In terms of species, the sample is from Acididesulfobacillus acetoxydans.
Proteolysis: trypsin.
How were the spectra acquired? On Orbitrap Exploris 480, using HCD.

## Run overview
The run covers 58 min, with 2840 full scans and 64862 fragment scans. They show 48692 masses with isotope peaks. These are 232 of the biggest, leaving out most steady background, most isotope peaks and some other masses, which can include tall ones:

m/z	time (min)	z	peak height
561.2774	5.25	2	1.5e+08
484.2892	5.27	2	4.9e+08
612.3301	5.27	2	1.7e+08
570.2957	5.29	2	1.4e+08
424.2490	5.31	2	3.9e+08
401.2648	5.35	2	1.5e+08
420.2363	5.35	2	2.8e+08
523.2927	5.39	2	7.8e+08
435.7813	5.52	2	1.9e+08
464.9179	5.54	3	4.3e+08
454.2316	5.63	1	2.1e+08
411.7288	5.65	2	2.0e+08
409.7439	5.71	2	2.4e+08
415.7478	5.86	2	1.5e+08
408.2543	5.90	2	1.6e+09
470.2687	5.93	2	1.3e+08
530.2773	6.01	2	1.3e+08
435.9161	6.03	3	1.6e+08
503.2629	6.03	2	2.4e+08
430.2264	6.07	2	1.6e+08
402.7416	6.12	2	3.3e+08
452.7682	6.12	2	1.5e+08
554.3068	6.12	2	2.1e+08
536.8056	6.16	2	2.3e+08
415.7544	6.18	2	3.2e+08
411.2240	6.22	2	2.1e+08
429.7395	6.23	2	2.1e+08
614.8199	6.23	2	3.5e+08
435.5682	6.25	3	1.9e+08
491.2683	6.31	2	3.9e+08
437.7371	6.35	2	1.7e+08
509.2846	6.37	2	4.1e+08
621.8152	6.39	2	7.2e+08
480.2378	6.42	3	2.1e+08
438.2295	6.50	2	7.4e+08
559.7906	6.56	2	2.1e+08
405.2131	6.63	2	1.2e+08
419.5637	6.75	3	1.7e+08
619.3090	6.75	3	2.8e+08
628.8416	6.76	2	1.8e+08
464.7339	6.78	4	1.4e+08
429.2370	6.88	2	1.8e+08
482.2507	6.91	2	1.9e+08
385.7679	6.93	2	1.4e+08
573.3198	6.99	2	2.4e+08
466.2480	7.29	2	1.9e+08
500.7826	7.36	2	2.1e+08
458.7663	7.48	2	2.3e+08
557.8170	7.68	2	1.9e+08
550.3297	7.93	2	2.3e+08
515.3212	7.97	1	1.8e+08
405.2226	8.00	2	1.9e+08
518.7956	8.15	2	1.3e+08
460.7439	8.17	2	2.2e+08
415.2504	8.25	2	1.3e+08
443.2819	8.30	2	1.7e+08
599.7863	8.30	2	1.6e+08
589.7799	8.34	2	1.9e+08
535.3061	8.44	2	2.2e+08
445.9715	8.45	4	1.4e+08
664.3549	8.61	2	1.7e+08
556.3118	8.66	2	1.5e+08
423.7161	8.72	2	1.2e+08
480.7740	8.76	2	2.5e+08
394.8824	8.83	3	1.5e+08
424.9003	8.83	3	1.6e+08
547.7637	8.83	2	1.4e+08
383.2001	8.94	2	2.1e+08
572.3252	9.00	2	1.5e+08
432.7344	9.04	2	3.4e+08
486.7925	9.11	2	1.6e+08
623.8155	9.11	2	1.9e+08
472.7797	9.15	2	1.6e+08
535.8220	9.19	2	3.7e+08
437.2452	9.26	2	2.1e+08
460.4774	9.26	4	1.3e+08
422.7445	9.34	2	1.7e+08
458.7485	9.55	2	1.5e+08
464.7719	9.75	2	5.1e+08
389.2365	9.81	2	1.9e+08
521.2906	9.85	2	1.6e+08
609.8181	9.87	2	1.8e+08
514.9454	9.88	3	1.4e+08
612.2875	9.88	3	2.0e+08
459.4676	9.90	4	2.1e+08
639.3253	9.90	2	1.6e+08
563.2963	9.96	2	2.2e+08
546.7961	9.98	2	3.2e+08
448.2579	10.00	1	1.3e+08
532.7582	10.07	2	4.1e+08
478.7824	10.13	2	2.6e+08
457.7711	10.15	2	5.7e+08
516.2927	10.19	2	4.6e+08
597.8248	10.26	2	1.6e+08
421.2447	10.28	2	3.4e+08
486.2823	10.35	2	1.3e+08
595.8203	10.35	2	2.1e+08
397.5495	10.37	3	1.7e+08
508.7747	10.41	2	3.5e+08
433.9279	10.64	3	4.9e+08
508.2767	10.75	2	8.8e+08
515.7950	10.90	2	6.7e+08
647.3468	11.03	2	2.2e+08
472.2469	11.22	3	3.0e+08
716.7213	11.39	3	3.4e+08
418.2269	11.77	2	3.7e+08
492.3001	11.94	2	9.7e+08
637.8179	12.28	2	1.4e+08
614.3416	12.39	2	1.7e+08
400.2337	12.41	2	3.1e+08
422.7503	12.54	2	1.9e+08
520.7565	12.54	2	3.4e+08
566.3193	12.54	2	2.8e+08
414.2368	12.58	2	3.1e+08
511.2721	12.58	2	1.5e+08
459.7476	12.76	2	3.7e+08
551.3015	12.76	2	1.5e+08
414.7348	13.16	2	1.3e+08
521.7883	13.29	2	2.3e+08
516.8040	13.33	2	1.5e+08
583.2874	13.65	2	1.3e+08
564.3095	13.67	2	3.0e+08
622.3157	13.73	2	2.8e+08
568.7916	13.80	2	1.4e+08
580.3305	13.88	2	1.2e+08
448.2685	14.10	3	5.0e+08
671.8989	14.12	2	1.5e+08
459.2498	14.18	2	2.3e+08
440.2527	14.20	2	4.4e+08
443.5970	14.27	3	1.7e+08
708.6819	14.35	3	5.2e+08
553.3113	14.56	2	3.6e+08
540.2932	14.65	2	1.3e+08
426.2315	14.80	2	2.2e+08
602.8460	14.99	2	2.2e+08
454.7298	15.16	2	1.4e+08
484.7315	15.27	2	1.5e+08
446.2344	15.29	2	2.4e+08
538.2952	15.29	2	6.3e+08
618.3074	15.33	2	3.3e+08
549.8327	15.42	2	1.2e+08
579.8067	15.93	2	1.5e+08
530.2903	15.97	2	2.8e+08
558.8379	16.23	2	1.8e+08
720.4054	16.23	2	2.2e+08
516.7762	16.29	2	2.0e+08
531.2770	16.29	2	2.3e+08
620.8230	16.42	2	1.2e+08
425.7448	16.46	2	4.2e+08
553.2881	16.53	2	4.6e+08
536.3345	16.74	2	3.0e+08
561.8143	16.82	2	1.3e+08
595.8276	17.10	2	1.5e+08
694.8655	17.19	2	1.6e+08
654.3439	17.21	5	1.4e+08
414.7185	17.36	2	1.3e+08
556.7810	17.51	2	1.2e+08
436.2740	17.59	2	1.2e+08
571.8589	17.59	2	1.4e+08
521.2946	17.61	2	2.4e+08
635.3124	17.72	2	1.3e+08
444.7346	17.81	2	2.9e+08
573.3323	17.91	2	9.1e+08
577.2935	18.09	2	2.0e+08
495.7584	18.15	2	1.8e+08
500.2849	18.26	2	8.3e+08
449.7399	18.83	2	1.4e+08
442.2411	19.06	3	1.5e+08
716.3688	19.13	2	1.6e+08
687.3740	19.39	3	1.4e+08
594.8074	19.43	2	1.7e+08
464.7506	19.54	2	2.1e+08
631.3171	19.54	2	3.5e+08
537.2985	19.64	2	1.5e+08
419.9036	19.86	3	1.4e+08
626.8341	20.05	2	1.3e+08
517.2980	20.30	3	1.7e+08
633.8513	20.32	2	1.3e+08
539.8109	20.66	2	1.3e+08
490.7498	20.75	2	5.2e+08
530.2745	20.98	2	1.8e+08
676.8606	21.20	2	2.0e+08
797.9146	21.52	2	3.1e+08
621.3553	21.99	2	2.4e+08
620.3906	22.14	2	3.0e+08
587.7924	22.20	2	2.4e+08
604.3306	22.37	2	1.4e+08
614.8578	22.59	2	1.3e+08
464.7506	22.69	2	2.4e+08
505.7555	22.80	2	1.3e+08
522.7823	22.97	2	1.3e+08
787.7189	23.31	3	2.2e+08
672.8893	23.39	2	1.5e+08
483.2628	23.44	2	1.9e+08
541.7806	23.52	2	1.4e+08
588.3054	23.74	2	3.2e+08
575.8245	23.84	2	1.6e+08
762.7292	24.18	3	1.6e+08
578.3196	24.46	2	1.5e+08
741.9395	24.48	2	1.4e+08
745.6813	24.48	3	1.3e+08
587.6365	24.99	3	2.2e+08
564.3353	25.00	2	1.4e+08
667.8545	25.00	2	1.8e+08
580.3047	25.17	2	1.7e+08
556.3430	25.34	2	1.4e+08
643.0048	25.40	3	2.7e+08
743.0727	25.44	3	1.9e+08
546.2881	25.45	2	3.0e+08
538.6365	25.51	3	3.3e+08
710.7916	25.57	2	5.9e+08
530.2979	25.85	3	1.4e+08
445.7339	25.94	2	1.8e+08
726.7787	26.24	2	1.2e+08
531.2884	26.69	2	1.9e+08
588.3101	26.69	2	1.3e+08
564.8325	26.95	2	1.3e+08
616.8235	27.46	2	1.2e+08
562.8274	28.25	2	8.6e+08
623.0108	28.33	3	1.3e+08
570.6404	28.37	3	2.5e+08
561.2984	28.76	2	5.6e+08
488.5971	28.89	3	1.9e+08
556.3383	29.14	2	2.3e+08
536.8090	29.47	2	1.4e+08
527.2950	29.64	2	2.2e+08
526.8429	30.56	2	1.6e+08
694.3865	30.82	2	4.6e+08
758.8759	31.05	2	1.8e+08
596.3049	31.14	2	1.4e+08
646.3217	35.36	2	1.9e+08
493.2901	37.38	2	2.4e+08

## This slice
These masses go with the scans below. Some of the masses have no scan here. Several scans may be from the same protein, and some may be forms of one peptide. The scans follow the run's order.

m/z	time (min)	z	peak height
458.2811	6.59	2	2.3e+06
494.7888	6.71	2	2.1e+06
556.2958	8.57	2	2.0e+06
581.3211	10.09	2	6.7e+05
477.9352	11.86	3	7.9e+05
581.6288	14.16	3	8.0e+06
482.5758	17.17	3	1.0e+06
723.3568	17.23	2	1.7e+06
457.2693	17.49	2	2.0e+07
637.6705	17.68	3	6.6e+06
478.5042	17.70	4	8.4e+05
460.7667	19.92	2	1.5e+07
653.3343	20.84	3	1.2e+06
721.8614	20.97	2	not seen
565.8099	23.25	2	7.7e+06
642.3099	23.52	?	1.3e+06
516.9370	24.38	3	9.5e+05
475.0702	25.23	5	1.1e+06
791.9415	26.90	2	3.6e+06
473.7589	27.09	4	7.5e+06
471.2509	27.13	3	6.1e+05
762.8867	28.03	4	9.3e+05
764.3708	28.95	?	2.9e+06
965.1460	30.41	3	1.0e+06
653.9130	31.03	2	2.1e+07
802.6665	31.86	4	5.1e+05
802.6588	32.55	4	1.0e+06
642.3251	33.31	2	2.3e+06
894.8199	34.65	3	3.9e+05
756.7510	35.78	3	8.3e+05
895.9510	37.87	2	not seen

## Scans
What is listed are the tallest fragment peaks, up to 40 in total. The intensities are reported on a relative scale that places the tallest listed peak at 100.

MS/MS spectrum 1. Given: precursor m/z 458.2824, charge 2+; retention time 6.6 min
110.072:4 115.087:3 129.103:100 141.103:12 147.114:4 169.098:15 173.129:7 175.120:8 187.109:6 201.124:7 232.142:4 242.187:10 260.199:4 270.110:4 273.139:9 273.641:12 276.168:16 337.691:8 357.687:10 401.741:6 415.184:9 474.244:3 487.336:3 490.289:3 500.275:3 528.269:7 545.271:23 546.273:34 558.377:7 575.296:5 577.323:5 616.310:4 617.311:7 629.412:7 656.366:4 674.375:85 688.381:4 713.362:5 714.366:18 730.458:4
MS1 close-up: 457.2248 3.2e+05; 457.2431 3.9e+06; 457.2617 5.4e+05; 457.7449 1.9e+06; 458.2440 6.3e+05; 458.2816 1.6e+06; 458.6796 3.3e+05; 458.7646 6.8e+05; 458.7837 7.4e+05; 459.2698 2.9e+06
Peak identities:
- 129.10: y1-H2O
- 147.11: y1
- 242.19: b2
- 260.20: y2
- 337.69: y6++
- 401.74: y7++
- 415.18: int(PSTE)
- 490.29: y4
- 528.27: int(PSTEL)
- 577.32: y5
- 656.37: b6
- 674.38: y6
Candidates, best first:
1. LKPSTELK (confident)

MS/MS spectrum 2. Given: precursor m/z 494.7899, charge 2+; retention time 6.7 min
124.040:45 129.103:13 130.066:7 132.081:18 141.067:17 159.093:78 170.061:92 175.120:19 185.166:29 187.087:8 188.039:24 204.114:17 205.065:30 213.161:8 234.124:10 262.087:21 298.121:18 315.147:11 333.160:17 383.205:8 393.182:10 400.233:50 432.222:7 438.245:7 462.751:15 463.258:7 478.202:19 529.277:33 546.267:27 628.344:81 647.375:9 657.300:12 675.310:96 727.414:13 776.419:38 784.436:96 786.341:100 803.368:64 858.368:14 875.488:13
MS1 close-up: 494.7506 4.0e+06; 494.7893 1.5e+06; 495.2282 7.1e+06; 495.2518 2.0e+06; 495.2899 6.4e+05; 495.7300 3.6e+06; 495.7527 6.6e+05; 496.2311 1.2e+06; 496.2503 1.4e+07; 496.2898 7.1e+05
Peak identities:
- 129.10: y1-H2O
- 185.17: a2
- 213.16: b2
- 438.25: y8++
- 647.38: y6
- 776.42: y7
- 875.49: y8
Candidates, best first:
1. IVEDLKSGK (probable)
Likely co-fragmented peptide: GM[Oxidation]GVVEPQR [z=2] - y1 175.12, b2 205.07, b3 262.09, y3 400.23, y4 529.28, y5 628.34, y6 727.41, y7 784.44

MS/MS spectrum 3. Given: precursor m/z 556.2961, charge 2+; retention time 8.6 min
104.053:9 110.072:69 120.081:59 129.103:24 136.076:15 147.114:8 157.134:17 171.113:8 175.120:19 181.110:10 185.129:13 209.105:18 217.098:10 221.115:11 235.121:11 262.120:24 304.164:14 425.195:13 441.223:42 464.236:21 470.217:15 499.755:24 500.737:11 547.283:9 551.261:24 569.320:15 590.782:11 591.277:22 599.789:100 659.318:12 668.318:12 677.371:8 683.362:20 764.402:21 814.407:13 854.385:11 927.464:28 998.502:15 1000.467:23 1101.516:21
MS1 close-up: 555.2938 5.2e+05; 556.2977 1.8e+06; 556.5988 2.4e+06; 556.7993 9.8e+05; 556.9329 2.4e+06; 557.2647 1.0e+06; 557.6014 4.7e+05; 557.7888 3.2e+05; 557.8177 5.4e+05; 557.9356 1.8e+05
Peak identities:
- 104.05: imm. M
- 129.10: y1-H2O
- 136.08: imm. Y
- 147.11: y1
- 157.13: a2
- 185.13: b2
- 464.24: y8++
- 499.76: y9++
- 677.37: y6
- 764.40: y7
- 927.46: y8
- 998.50: y9
Candidates, best first:
1. IAYSKMEAAK (confident)

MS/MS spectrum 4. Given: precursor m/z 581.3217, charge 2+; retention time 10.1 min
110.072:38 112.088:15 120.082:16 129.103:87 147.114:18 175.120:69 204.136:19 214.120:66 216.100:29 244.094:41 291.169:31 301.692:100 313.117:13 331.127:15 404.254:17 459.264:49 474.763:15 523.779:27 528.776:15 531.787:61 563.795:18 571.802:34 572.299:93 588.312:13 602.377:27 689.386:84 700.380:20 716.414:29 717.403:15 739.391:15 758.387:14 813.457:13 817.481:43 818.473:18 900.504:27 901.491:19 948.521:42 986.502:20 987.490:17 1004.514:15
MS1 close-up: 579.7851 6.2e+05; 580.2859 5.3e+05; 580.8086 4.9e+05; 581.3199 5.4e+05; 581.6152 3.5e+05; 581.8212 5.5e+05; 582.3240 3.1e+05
Peak identities:
- 129.10: y1-H2O
- 147.11: y1
- 204.14: y2
- 214.12: b2
- 291.17: y3
- 404.25: y4
- 474.76: y9++
- 531.79: y10++
- 689.39: y7
- 758.39: b7
- 817.48: y8
- 948.52: y9
Candidates, best first:
1. VNMKGEVLSGK (confident)

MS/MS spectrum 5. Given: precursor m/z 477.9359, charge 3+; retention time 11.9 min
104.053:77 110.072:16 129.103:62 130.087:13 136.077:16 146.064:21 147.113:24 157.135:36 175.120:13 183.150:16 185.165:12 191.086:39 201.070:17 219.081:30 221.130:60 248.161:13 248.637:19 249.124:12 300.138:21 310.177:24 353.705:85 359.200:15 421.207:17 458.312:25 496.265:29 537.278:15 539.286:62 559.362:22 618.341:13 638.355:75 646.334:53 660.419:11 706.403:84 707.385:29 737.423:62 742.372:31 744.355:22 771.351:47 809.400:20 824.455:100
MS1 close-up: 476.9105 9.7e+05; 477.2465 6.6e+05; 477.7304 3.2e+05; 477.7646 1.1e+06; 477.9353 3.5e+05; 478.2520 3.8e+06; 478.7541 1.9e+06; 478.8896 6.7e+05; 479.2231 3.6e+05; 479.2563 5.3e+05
Peak identities:
- 175.12: y1
- 458.31: y4
- 537.28: y10-NH3++
- 559.36: y5
Candidates, best first:
1. VKGGAEETTTGILR (possible)
Likely co-fragmented peptide: MSVVYQTK [z=2] - y1 147.11, b2 219.08, y2 248.16, y4 539.29, y5 638.36, y6 737.42, y7 824.46

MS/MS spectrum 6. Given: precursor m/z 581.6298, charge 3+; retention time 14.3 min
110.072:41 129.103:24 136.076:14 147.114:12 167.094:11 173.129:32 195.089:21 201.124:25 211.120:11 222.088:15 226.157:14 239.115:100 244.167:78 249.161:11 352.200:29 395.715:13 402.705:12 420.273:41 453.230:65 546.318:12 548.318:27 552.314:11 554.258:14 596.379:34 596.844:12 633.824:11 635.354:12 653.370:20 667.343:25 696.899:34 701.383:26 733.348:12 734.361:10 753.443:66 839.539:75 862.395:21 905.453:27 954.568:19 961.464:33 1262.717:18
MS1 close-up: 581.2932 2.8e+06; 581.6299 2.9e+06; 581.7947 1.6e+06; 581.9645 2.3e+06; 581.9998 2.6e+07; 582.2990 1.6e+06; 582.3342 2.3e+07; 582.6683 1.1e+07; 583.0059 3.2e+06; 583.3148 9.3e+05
Peak identities:
- 110.07: imm. H
- 136.08: imm. Y
- 249.16: a2
- 633.82: y11++
Candidates, best first:
1. YLAEHGAELGQHVYR (possible)
Likely co-fragmented peptide: THLSLTHDPTLKGVPK [z=3] - y1 147.11, b2 239.12, y2 244.17, b3 352.20, b5 552.31, y8 839.54, b8 905.45, y9 954.57

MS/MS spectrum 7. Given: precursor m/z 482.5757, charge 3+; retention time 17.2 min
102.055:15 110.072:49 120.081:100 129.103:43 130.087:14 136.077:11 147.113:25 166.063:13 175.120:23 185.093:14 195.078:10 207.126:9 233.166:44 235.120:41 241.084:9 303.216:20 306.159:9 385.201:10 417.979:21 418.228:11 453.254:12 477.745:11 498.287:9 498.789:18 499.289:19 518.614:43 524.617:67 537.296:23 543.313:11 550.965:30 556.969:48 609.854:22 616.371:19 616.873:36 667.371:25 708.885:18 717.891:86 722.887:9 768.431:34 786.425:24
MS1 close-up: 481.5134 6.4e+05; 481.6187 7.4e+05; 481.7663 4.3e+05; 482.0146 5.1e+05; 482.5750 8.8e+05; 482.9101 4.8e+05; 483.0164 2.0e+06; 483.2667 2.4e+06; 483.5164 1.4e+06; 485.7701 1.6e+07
Peak identities:
- 102.06: a1
- 110.07: imm. H
- 120.08: imm. F
- 129.10: y1-H2O
- 130.09: y1-NH3
- 136.08: imm. Y
- 147.11: y1
- 241.08: b2-H2O
- 306.16: int(PAH)
- 453.25: y7++
- 537.30: y9++
- 768.43: y6
Candidates, best first:
1. EENPAHPIYTFK (probable)

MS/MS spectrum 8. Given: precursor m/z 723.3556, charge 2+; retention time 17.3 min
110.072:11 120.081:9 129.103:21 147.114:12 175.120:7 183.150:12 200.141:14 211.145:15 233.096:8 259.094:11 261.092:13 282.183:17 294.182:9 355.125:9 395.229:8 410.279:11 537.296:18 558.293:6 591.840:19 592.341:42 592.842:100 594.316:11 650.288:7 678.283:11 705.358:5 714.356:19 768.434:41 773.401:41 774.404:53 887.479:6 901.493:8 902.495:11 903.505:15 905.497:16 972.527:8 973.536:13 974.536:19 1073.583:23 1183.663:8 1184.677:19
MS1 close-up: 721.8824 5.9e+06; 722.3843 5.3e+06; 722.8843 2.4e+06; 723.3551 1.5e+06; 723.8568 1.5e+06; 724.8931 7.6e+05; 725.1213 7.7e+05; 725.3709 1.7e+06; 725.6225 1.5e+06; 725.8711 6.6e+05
The same neutral mass as scan 7, at another charge and at about the same time. The peaks in common include scan 7's y1, y6 and y9++.
Peak identities:
- 110.07: imm. H
- 120.08: imm. F
- 129.10: y1-H2O
- 147.11: y1
- 259.09: b2
- 294.18: y2
- 355.13: b3-H2O
- 395.23: y3
- 537.30: y9++
- 558.29: y4
- 594.32: y10++
- 650.29: a6
- 678.28: b6
- 714.36: parent-H2O++
- 768.43: y6
- 887.48: y7-H2O
- 905.50: y7
- 1073.58: y9
Candidates, best first:
1. EENPAHPIYTFK (probable)

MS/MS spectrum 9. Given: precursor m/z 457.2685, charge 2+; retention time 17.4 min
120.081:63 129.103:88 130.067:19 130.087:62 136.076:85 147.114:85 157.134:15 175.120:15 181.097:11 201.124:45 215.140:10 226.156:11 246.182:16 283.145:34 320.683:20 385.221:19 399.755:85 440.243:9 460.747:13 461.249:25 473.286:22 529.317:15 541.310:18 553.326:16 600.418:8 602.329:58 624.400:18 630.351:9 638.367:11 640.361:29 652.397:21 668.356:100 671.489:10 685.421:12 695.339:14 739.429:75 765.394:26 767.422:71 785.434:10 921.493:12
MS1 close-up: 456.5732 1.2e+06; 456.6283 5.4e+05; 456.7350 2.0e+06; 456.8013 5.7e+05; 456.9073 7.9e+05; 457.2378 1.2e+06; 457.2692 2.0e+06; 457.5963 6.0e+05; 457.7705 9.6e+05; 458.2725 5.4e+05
Peak identities:
- 129.10: y1-H2O
- 130.09: y1-NH3
- 147.11: y1
- 201.12: a2
- 246.18: y2
- 385.22: b3
- 399.76: y6++
- 440.24: int(RPW)
- 529.32: y4
- 553.33: int(IRPW)
- 640.36: a5
- 668.36: b5
- 685.42: y5
- 739.43: a6
- 767.42: b6
Candidates, best first:
1. DIRPWVK (confident)

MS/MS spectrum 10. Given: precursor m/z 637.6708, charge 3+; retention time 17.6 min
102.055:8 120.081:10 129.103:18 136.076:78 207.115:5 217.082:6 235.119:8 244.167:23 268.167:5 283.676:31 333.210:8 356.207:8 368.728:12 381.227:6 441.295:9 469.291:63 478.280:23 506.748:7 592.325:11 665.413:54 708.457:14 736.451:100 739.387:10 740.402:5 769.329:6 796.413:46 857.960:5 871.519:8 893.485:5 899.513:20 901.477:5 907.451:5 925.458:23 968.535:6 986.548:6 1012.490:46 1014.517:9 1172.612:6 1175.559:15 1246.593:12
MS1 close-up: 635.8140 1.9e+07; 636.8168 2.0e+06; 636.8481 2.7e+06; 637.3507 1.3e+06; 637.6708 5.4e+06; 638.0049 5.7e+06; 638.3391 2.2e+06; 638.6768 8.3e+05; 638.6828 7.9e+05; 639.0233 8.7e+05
Peak identities:
- 102.06: imm. E
- 120.08: imm. F
- 129.10: y1-H2O
- 136.08: imm. Y
- 217.08: int(SE)
- 235.12: int(PH)
- 244.17: y2
- 268.17: int(PVA)
- 283.68: b5++
- 333.21: b6++
- 356.21: b3
- 368.73: b7++
- 381.23: y3
- 441.30: a4
- 469.29: b4
- 478.28: y4
- 506.75: y9++
- 592.33: y5
- 665.41: b6
- 708.46: a7
- 736.45: b7
- 739.39: y6
- 796.41: y7
- 871.52: a8
- 899.51: b8
- 907.45: y8-H2O
- 925.46: y8
- 968.54: b9-H2O
- 986.55: b9
- 1012.49: y9
- 1172.61: b11
- 1175.56: y10
- 1246.59: y11
Candidates, best first:
1. RAQIPVAYSEGFNPHPK (confident)

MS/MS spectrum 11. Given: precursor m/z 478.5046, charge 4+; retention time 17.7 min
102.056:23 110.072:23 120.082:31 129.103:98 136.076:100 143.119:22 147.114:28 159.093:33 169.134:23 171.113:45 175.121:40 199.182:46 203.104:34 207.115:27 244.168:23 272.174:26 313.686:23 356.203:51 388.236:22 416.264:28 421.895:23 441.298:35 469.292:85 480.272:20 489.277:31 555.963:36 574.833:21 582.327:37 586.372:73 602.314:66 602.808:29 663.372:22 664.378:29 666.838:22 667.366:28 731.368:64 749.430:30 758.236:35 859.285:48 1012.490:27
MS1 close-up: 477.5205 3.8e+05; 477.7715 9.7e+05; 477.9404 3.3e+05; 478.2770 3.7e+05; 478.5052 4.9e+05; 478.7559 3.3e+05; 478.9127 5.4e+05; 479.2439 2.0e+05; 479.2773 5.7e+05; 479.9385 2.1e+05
Same neutral mass as scan 10, at another charge and at about the same time. The peaks in common include scan 10's b3, b4, y2 and y9.
Peak identities:
- 102.06: imm. E
- 110.07: imm. H
- 120.08: imm. F
- 129.10: y1-H2O
- 136.08: imm. Y
- 147.11: y1
- 244.17: y2
- 356.20: b3
- 441.30: a4
- 469.29: b4
- 1012.49: y9
Candidates, best first:
1. RAQIPVAYSEGFNPHPK (probable)

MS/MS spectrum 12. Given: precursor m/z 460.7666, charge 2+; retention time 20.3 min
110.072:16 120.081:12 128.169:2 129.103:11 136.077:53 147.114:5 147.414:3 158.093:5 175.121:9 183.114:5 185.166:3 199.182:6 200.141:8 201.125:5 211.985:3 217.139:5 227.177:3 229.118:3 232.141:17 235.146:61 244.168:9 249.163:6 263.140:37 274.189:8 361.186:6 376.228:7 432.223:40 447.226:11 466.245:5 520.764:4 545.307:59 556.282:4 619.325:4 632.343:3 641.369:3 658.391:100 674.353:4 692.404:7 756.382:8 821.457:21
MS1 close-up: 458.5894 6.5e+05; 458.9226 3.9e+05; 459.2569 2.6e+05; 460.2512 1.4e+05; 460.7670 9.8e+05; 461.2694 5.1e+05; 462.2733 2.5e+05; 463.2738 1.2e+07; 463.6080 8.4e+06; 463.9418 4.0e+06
Peak identities:
- 136.08: imm. Y
- 158.09: y1-NH3
- 175.12: y1
- 199.18: int(LL-CO)
- 227.18: int(LL)
- 232.14: y2
- 235.15: a2
- 263.14: b2
- 361.19: y3
- 376.23: b3
- 432.22: y4
- 545.31: y5
- 641.37: y6-NH3
- 658.39: y6
- 821.46: y7
Candidates, best first:
1. VYLLAEGR (confident)

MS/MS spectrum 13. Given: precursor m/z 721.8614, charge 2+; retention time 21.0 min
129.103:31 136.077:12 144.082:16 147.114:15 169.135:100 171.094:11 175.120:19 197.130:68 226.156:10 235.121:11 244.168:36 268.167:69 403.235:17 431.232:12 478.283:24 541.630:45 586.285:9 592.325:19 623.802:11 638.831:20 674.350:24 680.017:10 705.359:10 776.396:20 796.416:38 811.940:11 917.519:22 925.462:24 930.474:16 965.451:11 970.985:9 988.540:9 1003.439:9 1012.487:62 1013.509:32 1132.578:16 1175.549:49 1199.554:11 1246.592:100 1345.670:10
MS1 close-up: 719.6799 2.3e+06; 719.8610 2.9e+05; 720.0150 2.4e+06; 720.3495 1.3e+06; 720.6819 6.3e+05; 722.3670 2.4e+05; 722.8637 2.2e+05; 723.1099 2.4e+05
Relative to scan 11, this peptide measures about 468.28 Da lighter. The peaks in common include scan 11's y1, y2 and y9.
Peak identities:
- 129.10: y1-H2O
- 136.08: imm. Y
- 147.11: y1
- 169.14: a2
- 197.13: b2
- 226.16: y2-H2O
- 235.12: int(PH)
- 244.17: y2
- 268.17: b3
- 403.24: a4
- 431.23: b4
- 478.28: y4
- 592.33: y5
- 623.80: y11++
- 796.42: y7
- 925.46: y8
- 965.45: b9
- 1012.49: y9
- 1175.55: y10
- 1199.55: b11
- 1246.59: y11
- 1345.67: y12
Candidates, best first:
1. PVAYSEGFNPHPK (confident)

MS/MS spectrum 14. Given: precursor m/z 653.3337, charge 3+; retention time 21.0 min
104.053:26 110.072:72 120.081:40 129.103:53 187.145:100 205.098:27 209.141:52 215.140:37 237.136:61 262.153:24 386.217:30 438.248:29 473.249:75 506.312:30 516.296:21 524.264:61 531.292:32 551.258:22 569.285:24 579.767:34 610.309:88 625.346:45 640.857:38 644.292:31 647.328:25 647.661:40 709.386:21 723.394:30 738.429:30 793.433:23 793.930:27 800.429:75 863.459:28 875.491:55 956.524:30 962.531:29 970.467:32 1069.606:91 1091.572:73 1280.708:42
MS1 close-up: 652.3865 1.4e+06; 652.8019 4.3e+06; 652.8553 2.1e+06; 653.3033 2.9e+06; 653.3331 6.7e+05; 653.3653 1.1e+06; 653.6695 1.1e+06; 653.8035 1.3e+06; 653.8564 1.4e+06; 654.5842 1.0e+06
Relative to scan 7, the neutral mass is about 512.27 Da heavier. Moved by the same mass, divided by the ion's charge: scan 7's y6 to 1280.71 (y10 here), y7++ to 709.39 (y11++ here), y9++ to 793.43 (y13++ here).
Peak identities:
- 110.07: imm. H
- 120.08: imm. F
- 531.29: y4
- 640.86: y10++
- 647.33: parent-H2O+++
- 647.66: parent-NH3+++
- 709.39: y11++
- 793.43: y13++
- 793.93: y13++ isotope
- 1280.71: y10
Candidates, best first:
1. EENPAHPIYTFKLENR (probable)
Likely co-fragmented peptide: HVLGVPVLGGDSR [z=2] - b2 237.14, y2 262.15, b5 506.31, y8 800.43, y10 956.52, y11 1069.61

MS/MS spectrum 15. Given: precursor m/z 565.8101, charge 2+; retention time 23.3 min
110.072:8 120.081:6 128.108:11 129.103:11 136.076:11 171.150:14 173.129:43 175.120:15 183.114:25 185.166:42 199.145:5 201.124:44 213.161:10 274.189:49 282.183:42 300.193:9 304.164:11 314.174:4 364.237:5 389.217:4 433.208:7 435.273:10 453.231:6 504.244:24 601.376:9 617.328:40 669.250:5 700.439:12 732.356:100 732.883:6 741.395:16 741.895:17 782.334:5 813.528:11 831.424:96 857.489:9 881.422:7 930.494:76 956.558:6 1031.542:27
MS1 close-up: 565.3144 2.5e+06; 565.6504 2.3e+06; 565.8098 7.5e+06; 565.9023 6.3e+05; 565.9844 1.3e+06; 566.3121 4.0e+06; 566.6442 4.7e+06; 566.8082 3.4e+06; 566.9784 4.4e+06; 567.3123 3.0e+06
Peak identities:
- 171.15: int(VV-CO)
- 173.13: a2
- 175.12: y1
- 183.11: b2-H2O
- 199.15: int(VV)
- 201.12: b2
- 282.18: b3-H2O
- 300.19: b3
- 304.16: y2
- 314.17: int(VVD)
- 433.21: y3
- 504.24: y4
- 617.33: y5
- 732.36: y6
- 831.42: y7
- 930.49: y8
- 1031.54: y9
Candidates, best first:
1. VTVVDLAEER (confident)

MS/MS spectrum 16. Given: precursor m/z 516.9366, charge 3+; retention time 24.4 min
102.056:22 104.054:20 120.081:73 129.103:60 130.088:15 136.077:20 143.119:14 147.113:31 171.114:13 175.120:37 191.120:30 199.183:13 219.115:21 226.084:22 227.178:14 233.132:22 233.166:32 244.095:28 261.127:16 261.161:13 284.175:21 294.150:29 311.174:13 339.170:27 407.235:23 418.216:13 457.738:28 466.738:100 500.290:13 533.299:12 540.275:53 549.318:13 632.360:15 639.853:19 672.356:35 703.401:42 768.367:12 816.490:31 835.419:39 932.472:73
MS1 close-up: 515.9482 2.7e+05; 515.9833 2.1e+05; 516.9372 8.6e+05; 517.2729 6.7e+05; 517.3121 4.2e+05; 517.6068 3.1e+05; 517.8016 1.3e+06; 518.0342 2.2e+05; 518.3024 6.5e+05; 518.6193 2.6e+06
Peak identities:
- 102.06: a1
- 104.05: imm. M
- 120.08: imm. F
- 129.10: y1-H2O
- 130.09: y1-NH3
- 136.08: imm. Y
- 147.11: y1
- 199.18: int(LL-CO)
- 226.08: b2-H2O
- 227.18: int(LL)
- 233.13: int(PY-CO)
- 233.17: int(LF-CO)
- 244.10: b2
- 261.13: int(PY)
- 261.16: int(LF)
- 284.18: y2
- 339.17: b3-H2O
- 418.22: y6++
- 457.74: y7-H2O++
- 466.74: y7++
- 540.28: y8++
- 672.36: y5
- 835.42: y6
- 932.47: y7
Candidates, best first:
1. ENLLFPYMEKHK (confident)

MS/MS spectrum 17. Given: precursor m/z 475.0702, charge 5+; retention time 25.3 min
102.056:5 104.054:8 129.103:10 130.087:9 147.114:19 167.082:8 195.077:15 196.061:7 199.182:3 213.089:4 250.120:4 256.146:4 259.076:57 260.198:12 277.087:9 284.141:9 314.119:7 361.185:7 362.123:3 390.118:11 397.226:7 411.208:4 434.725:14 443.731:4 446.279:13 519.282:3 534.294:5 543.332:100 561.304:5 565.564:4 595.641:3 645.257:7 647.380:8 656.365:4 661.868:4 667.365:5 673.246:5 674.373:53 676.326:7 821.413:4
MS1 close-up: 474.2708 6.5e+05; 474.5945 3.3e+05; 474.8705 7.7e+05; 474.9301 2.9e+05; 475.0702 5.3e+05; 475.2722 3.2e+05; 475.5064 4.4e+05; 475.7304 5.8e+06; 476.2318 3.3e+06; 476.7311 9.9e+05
Peak identities:
- 102.06: imm. E
- 129.10: y1-H2O
- 130.09: y1-NH3
- 147.11: y1
- 199.18: a2
- 519.28: y5
- 534.29: b9++
- 656.37: b17+++
Candidates, best first:
1. LLNEHILPHLEELKTADSVAK isolated at M+1 (possible)

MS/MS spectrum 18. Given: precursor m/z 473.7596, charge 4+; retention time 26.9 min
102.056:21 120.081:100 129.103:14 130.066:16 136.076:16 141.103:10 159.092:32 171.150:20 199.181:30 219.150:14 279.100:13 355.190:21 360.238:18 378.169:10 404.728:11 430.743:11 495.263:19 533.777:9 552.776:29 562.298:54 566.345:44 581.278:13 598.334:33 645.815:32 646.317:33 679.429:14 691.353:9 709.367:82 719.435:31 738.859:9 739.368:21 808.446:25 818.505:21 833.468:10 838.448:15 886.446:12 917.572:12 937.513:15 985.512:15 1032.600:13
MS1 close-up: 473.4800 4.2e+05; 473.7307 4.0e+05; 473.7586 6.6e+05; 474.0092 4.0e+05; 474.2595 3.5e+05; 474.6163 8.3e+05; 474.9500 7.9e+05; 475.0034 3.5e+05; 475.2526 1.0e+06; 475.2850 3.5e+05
Peak identities:
- 102.06: imm. E
- 120.08: imm. F
- 129.10: y1-H2O
- 159.09: y4+++
- 171.15: a2
- 355.19: y6++
- 360.24: y3
- 533.78: y9-H2O++
- 562.30: y5
- 566.35: b5
- 679.43: b6
- 691.35: y6-H2O
- 709.37: y6
- 937.51: b8
Candidates, best first:
1. VVRPNIEEFVFSDGRK (confident)
Likely co-fragmented peptide: LLYDVVTTLKEK [z=3] - y6 719.44, y7 818.51, y8 917.57, y9 1032.60

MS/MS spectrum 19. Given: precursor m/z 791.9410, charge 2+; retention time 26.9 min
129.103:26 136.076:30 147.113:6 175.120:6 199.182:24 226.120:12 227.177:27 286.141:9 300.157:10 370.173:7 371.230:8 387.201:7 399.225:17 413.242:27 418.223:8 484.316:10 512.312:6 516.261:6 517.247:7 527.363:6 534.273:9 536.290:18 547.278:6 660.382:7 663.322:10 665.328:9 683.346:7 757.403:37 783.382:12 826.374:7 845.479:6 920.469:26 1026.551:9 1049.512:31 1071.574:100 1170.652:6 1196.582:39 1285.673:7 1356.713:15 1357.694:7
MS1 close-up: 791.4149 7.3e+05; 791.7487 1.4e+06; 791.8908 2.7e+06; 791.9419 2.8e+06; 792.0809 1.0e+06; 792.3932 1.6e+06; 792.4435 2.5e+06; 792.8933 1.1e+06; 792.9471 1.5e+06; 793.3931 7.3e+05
Peak identities:
- 129.10: y1-H2O
- 147.11: y1
- 199.18: a2
- 227.18: b2
- 286.14: int(ADV)
- 300.16: int(LAD)
- 371.23: y3-H2O
- 399.23: int(LADV)
- 413.24: b4
- 484.32: a5
- 512.31: b5
- 536.29: y10++
- 845.48: y8
- 1071.57: y10
- 1170.65: y11
- 1285.67: y12
- 1356.71: y13
Candidates, best first:
1. LLADVPENAATVIEK (confident)

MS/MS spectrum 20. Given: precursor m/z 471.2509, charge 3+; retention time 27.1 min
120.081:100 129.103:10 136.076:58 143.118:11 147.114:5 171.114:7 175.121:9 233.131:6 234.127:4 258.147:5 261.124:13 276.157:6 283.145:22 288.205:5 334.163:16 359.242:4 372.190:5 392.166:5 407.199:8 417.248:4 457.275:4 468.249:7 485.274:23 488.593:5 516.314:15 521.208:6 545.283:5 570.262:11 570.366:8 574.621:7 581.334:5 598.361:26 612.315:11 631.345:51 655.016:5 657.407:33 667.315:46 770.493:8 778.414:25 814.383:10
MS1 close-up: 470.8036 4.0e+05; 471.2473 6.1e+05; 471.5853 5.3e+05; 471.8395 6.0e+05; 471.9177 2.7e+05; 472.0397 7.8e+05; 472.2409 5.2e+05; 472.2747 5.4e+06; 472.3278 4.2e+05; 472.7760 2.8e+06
Peak identities:
- 120.08: imm. F
- 129.10: y1-H2O
- 136.08: imm. Y
- 147.11: y1
- 233.13: int(PY-CO)
- 258.15: b2
- 261.12: int(PY)
- 276.16: y2
- 334.16: y5++
- 372.19: b3
- 392.17: int(PYM)
- 407.20: y3
- 468.25: b4-NH3
- 485.27: b4
- 521.21: int(PYME)
- 570.26: y4
- 570.37: a5
- 581.33: b5-NH3
- 598.36: b5
- 667.32: y5
- 814.38: y6
Candidates, best first:
1. KENLLFPYMEK (confident)
Likely co-fragmented peptide: YFDVEIR [z=2] - y1 175.12, y2 288.21, y3 417.25, y4 516.31, y5 631.35, y6 778.41

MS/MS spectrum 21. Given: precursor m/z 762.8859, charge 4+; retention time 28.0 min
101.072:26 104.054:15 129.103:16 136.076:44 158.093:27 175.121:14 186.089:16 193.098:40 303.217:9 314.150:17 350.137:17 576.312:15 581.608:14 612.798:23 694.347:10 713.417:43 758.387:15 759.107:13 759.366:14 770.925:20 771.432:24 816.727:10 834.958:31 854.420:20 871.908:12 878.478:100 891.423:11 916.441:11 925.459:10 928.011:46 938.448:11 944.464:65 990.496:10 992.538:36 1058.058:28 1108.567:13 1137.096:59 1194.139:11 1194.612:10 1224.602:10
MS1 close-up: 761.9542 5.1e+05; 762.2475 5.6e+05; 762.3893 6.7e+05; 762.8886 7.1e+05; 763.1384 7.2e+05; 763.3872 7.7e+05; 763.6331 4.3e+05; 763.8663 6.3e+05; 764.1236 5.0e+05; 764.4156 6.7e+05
Peak identities:
- 101.07: imm. Q
- 104.05: imm. M
- 136.08: imm. Y
- 158.09: a2
- 175.12: y1
- 186.09: b2
- 303.22: y2
- 314.15: b3
- 350.14: int(GEY)
- 576.31: y5
- 713.42: y12++
- 758.39: y20+++
- 770.93: y13++
- 771.43: y13++ isotope
- 834.96: y14++
- 878.48: y15++
- 928.01: y16++
- 938.45: b17-NH3++
- 992.54: y17++
- 1058.06: y18++
- 1108.57: y19++
- 1137.10: y20++
Candidates, best first:
1. NAQGEYLGTMEVSQDIRPIQEISGEKR (confident)

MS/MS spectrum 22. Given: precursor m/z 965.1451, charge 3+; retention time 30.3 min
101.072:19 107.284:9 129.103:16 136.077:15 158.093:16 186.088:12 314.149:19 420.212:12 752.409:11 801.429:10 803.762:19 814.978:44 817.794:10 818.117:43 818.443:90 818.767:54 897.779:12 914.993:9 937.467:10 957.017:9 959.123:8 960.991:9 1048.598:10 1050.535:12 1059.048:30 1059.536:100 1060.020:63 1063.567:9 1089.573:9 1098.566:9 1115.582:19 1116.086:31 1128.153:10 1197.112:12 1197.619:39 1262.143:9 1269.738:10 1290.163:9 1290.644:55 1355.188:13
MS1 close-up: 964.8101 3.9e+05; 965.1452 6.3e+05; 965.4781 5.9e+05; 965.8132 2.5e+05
Peak identities:
- 101.07: imm. Q
- 129.10: y1-H2O
- 136.08: imm. Y
- 158.09: a2
- 186.09: b2
- 314.15: b3
- 420.21: y4
- 914.99: y16++
- 959.12: parent-H2O+++
- 1050.54: y19-H2O++
- 1059.54: y19++
- 1116.09: y20++
- 1197.62: y21++
- 1262.14: y22++
- 1269.74: y11
- 1290.64: y23++
Candidates, best first:
1. NAQGEYLGTMEVSQ[Deamidated]DIRPIQEISGEK (possible)
2. NAQGEYLGTMEVSQDIRPIQEISGEK isolated at M+1 (unlikely)
3. NAQGEYLGTMEVSQDIRPIQ[Deamidated]EISGEK (unlikely)

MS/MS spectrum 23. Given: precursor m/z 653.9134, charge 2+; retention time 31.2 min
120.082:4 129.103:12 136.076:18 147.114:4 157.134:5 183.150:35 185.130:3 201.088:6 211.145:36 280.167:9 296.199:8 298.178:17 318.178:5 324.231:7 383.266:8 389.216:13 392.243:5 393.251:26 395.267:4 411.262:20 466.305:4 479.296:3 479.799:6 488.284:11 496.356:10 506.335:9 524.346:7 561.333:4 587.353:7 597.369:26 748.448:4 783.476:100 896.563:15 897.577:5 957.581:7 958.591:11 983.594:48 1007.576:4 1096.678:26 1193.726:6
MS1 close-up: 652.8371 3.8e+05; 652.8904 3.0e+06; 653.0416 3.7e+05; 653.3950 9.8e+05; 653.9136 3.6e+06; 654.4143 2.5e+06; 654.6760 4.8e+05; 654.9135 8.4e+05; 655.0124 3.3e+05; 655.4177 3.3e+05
Peak identities:
- 129.10: y1-H2O
- 147.11: y1
- 183.15: a2
- 211.15: b2
- 280.17: int(PLS-H2O)
- 296.20: int(PVV)
- 298.18: int(PLS)
- 318.18: y3
- 324.23: b3
- 383.27: a4
- 389.22: y4
- 392.24: y8++
- 393.25: b4-H2O
- 395.27: int(PVVV)
- 411.26: b4
- 466.31: int(PVVVA)
- 488.28: y5
- 496.36: a5
- 506.34: b5-H2O
- 524.35: b5
- 587.35: y6
- 597.37: y12++
- 783.48: y8
- 896.56: y9
- 983.59: y10
- 1096.68: y11
- 1193.73: y12
Candidates, best first:
1. LPLSLPVVVAGNK (confident)

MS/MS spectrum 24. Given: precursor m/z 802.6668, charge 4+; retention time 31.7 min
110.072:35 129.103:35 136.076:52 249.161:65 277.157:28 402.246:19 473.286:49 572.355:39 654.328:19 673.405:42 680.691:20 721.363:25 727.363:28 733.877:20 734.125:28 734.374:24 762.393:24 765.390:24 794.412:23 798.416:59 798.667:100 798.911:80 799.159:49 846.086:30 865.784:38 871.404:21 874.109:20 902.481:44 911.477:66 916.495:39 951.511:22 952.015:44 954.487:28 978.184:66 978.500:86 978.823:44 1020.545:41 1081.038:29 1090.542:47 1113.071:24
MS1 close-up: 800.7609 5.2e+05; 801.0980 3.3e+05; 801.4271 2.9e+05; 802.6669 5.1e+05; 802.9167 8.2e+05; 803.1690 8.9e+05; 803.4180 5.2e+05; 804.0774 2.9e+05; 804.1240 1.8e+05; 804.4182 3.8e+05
Peak identities:
- 110.07: imm. H
- 136.08: imm. Y
- 249.16: a2
- 277.16: b2
- 402.25: y3
- 473.29: y4
- 572.36: y5
- 673.41: y6
- 733.88: y13-NH3++
- 734.37: y13-NH3++ isotope
- 798.42: parent-NH3++++
- 798.67: parent-NH3++++ isotope
- 798.91: parent-NH3++++ 2nd isotope
- 799.16: parent-NH3++++ 3rd isotope
- 871.40: b8
- 916.50: y8
- 951.51: y16++
- 952.02: y16++ isotope
- 1081.04: b19-H2O++
Candidates, best first:
1. YLAEHGAELGQHVYRVPEEIDQTVANLR (probable)

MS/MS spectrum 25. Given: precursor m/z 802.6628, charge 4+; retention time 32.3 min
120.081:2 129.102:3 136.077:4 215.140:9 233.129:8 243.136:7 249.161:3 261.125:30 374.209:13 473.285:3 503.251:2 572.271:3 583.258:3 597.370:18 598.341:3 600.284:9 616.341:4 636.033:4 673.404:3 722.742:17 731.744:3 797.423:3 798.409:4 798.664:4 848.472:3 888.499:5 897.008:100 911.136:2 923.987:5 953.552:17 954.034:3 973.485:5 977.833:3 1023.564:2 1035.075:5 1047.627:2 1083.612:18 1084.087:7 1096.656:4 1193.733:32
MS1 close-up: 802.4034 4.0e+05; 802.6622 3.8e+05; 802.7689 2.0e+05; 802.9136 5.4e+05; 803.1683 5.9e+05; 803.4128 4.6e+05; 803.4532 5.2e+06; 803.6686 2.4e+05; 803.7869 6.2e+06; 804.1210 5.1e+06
Peak identities:
- 136.08: imm. Y
- 249.16: a2
- 473.29: y4
- 673.40: y6
- 798.41: parent-NH3++++
- 798.66: parent-NH3++++ isotope
- 911.14: y24+++
- 977.83: y26+++
Candidates, best first:
1. YLAEHGAELGQHVYRVPEEIDQTVANLR (possible)

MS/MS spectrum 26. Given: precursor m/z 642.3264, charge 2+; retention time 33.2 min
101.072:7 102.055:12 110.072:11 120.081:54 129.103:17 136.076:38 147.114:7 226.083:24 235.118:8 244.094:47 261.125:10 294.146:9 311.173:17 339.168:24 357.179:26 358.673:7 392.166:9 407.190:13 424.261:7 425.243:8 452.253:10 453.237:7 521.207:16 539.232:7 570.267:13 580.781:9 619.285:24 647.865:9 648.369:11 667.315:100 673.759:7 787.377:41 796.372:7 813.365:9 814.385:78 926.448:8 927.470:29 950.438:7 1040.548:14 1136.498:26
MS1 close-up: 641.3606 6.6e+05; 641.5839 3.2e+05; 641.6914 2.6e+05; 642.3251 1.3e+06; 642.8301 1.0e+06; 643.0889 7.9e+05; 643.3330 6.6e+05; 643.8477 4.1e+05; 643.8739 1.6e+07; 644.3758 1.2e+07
Compared with scan 20, this peptide measures about 128.09 Da lighter. Recurring here: scan 20's y1, y4, y5 and y6. Shifted by that mass: scan 20's b3 to 244.09 (b2 here), b4 to 357.18 (b3 here).
Peak identities:
- 102.06: a1
- 120.08: imm. F
- 129.10: y1-H2O
- 136.08: imm. Y
- 147.11: y1
- 226.08: b2-H2O
- 244.09: b2
- 261.13: int(PY)
- 339.17: b3-H2O
- 357.18: b3
- 392.17: int(PYM)
- 452.25: b4-H2O
- 453.24: b4-NH3
- 521.21: int(PYME)
- 539.23: int(FPYM)
- 570.27: y4
- 667.32: y5
- 796.37: y6-H2O
- 814.39: y6
- 927.47: y7
- 1040.55: y8
Candidates, best first:
1. ENLLFPYMEK (confident)

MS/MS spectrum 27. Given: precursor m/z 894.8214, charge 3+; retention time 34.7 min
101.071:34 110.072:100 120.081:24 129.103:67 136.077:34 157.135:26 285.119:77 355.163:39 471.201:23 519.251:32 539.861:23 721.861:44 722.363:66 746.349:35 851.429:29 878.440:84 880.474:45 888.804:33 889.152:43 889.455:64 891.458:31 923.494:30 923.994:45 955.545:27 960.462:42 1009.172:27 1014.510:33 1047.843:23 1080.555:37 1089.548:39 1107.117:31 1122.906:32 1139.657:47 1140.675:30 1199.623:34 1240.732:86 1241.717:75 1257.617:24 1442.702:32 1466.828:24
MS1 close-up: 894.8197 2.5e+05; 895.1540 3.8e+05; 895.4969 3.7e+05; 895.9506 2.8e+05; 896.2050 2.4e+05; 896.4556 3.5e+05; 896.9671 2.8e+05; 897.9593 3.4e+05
Peak identities:
- 101.07: imm. Q
- 110.07: imm. H
- 136.08: imm. Y
- 285.12: y2
- 355.16: int(PEQ)
- 471.20: y3
- 721.86: y12++
- 722.36: y12++ isotope
- 888.80: parent-H2O+++
- 889.15: parent-NH3+++
- 960.46: y8
- 1240.73: b12
- 1442.70: y12
- 1466.83: b14
Candidates, best first:
1. LSSLGLRIDALTPEQKAYLAAWHE (probable)

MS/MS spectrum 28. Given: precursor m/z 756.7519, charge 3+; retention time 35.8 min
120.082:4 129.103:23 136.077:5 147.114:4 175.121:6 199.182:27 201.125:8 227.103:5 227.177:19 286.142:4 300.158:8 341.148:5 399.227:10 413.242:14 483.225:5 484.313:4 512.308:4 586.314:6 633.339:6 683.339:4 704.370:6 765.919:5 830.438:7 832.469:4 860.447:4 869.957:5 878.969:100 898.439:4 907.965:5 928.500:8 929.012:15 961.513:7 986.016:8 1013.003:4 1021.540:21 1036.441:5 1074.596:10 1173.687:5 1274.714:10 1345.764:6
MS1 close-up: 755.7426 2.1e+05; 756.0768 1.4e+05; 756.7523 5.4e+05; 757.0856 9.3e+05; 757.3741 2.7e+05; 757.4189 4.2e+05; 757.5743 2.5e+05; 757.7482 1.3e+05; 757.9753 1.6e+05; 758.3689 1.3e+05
Against scan 19, the neutral mass is about 685.37 Da heavier. Shared peaks include that scan's b2, b4 and b5. Shifted by that mass, divided by the ion's charge: scan 19's y1 to 832.47 (y8 here), y10++ to 878.97 (y17++ here).
Peak identities:
- 175.12: y1
- 199.18: a2
- 201.13: int(TV)
- 227.10: int(PE)
- 227.18: b2
- 286.14: int(ADV)
- 300.16: int(LAD)
- 341.15: int(PEN)
- 399.23: int(LADV)
- 413.24: b4
- 483.23: int(PENAA)
- 484.31: a5
- 512.31: b5
- 633.34: y6
- 704.37: y7
- 765.92: y15++
- 830.44: y16++
- 832.47: y8
- 869.96: y17-H2O++
- 878.97: y17++
- 928.50: y18++
- 961.51: y9
- 986.02: y19++
- 1021.54: y20++
- 1074.60: y10
- 1274.71: y12
- 1345.76: y13
Candidates, best first:
1. LLADVPENAATVIEKASQAATR (confident)

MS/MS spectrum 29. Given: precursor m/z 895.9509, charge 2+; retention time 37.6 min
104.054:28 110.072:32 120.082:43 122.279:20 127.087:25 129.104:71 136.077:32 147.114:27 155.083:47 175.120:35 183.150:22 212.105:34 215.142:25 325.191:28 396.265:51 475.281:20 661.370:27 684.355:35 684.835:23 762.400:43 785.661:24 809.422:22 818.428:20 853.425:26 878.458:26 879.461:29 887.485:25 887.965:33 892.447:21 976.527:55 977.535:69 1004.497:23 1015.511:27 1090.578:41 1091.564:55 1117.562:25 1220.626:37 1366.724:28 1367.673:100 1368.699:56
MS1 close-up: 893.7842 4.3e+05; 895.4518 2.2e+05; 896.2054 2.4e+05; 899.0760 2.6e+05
Peak identities: nothing assigned
Candidates, best first: no peptide assigned

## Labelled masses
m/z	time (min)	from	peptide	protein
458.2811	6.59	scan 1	LKPSTELK	Class II Aldolase and Adducin N-terminal domain protein (A0A8S0XWV4)
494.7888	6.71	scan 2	IVEDLKSGK	Hemerythrin HHE cation binding domain protein (A0A8S0WLN5)
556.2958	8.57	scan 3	IAYSKMEAAK	Radical SAM-linked protein (A0A8S0XUH5)
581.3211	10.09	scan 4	VNMKGEVLSGK	Class II Aldolase and Adducin N-terminal domain protein (A0A8S0XWV4)
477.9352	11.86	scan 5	VKGGAEETTTGILR (uncertain)	ahcY, if the peptide is right
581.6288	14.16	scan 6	YLAEHGAELGQHVYR (uncertain)	ahcY, if the peptide is right
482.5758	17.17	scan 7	EENPAHPIYTFK	Hemerythrin HHE cation binding domain protein (A0A8S0WLN5)
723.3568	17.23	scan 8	EENPAHPIYTFK	Hemerythrin HHE cation binding domain protein (A0A8S0WLN5)
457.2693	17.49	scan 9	DIRPWVK	Radical SAM-linked protein (A0A8S0XUH5)
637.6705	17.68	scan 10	RAQIPVAYSEGFNPHPK	Radical SAM-linked protein (A0A8S0XUH5)
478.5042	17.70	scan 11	RAQIPVAYSEGFNPHPK	Radical SAM-linked protein (A0A8S0XUH5)
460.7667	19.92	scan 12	VYLLAEGR	ahcY
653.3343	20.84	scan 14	EENPAHPIYTFKLENR	Hemerythrin HHE cation binding domain protein (A0A8S0WLN5)
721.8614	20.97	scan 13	PVAYSEGFNPHPK	Radical SAM-linked protein (A0A8S0XUH5)
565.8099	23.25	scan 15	VTVVDLAEER	Protein MutL (A0A8S0WKN9)
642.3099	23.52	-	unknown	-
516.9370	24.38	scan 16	ENLLFPYMEKHK	Hemerythrin HHE cation binding domain protein (A0A8S0WLN5)
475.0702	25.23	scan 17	LLNEHILPHLEELKTADSVAK isolated at M+1 (only a guess)	Hemerythrin HHE cation binding domain protein (A0A8S0WLN5), if the peptide is right
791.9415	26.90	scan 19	LLADVPENAATVIEK	Hemerythrin HHE cation binding domain protein (A0A8S0WLN5)
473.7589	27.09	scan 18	VVRPNIEEFVFSDGRK	ahcY
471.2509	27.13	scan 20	KENLLFPYMEK	Hemerythrin HHE cation binding domain protein (A0A8S0WLN5)
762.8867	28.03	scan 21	NAQGEYLGTMEVSQDIRPIQEISGEKR	Hemerythrin HHE cation binding domain protein (A0A8S0WLN5)
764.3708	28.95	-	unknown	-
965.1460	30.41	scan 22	NAQGEYLGTMEVSQ[Deamidated]DIRPIQEISGEK (only a guess)	Hemerythrin HHE cation binding domain protein (A0A8S0WLN5), if the peptide is right
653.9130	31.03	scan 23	LPLSLPVVVAGNK	Protein MutL (A0A8S0WKN9)
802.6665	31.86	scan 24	YLAEHGAELGQHVYRVPEEIDQTVANLR	ahcY
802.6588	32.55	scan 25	YLAEHGAELGQHVYRVPEEIDQTVANLR (uncertain)	ahcY, if the peptide is right
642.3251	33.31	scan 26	ENLLFPYMEK	Hemerythrin HHE cation binding domain protein (A0A8S0WLN5)
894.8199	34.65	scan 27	LSSLGLRIDALTPEQKAYLAAWHE	ahcY
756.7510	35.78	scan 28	LLADVPENAATVIEKASQAATR	Hemerythrin HHE cation binding domain protein (A0A8S0WLN5)
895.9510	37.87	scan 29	unknown	-

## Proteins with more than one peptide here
- Scans 1 and 4: 2 peptides of Class II Aldolase and Adducin N-terminal domain protein (DEACI_1963, A0A8S0XWV4). These scans cover residues 60-78 of its 283 residues.
- Scans 2, 7, 8, 14, 16, 19, 20, 21, 26 and 28: 9 peptides of Hemerythrin HHE cation binding domain protein (DEACI_0744, A0A8S0WLN5). These scans cover residues 89-104, 150-162, 187-208, 347-355 and 379-405 of its 410 residues. Scans 17 and 22 may belong here too.
- Scans 3, 9, 10, 11 and 13: 4 peptides of Radical SAM-linked protein (DEACI_0049, A0A8S0XUH5). These scans cover residues 5-14, 31-47 and 156-162 of its 241 residues.
- Scans 12, 18, 24 and 27: 4 peptides of Adenosylhomocysteinase (ahcY, A0A8S0W2Z2). These scans cover residues 323-346 and 374-425 of its 425 residues. Scans 5, 6 and 25 may belong here too.
- Scans 15 and 23: 2 peptides of Protein MutL (DEACI_0130, A0A8S0WKN9). These scans cover residues 16-25 and 148-160 of its 469 residues.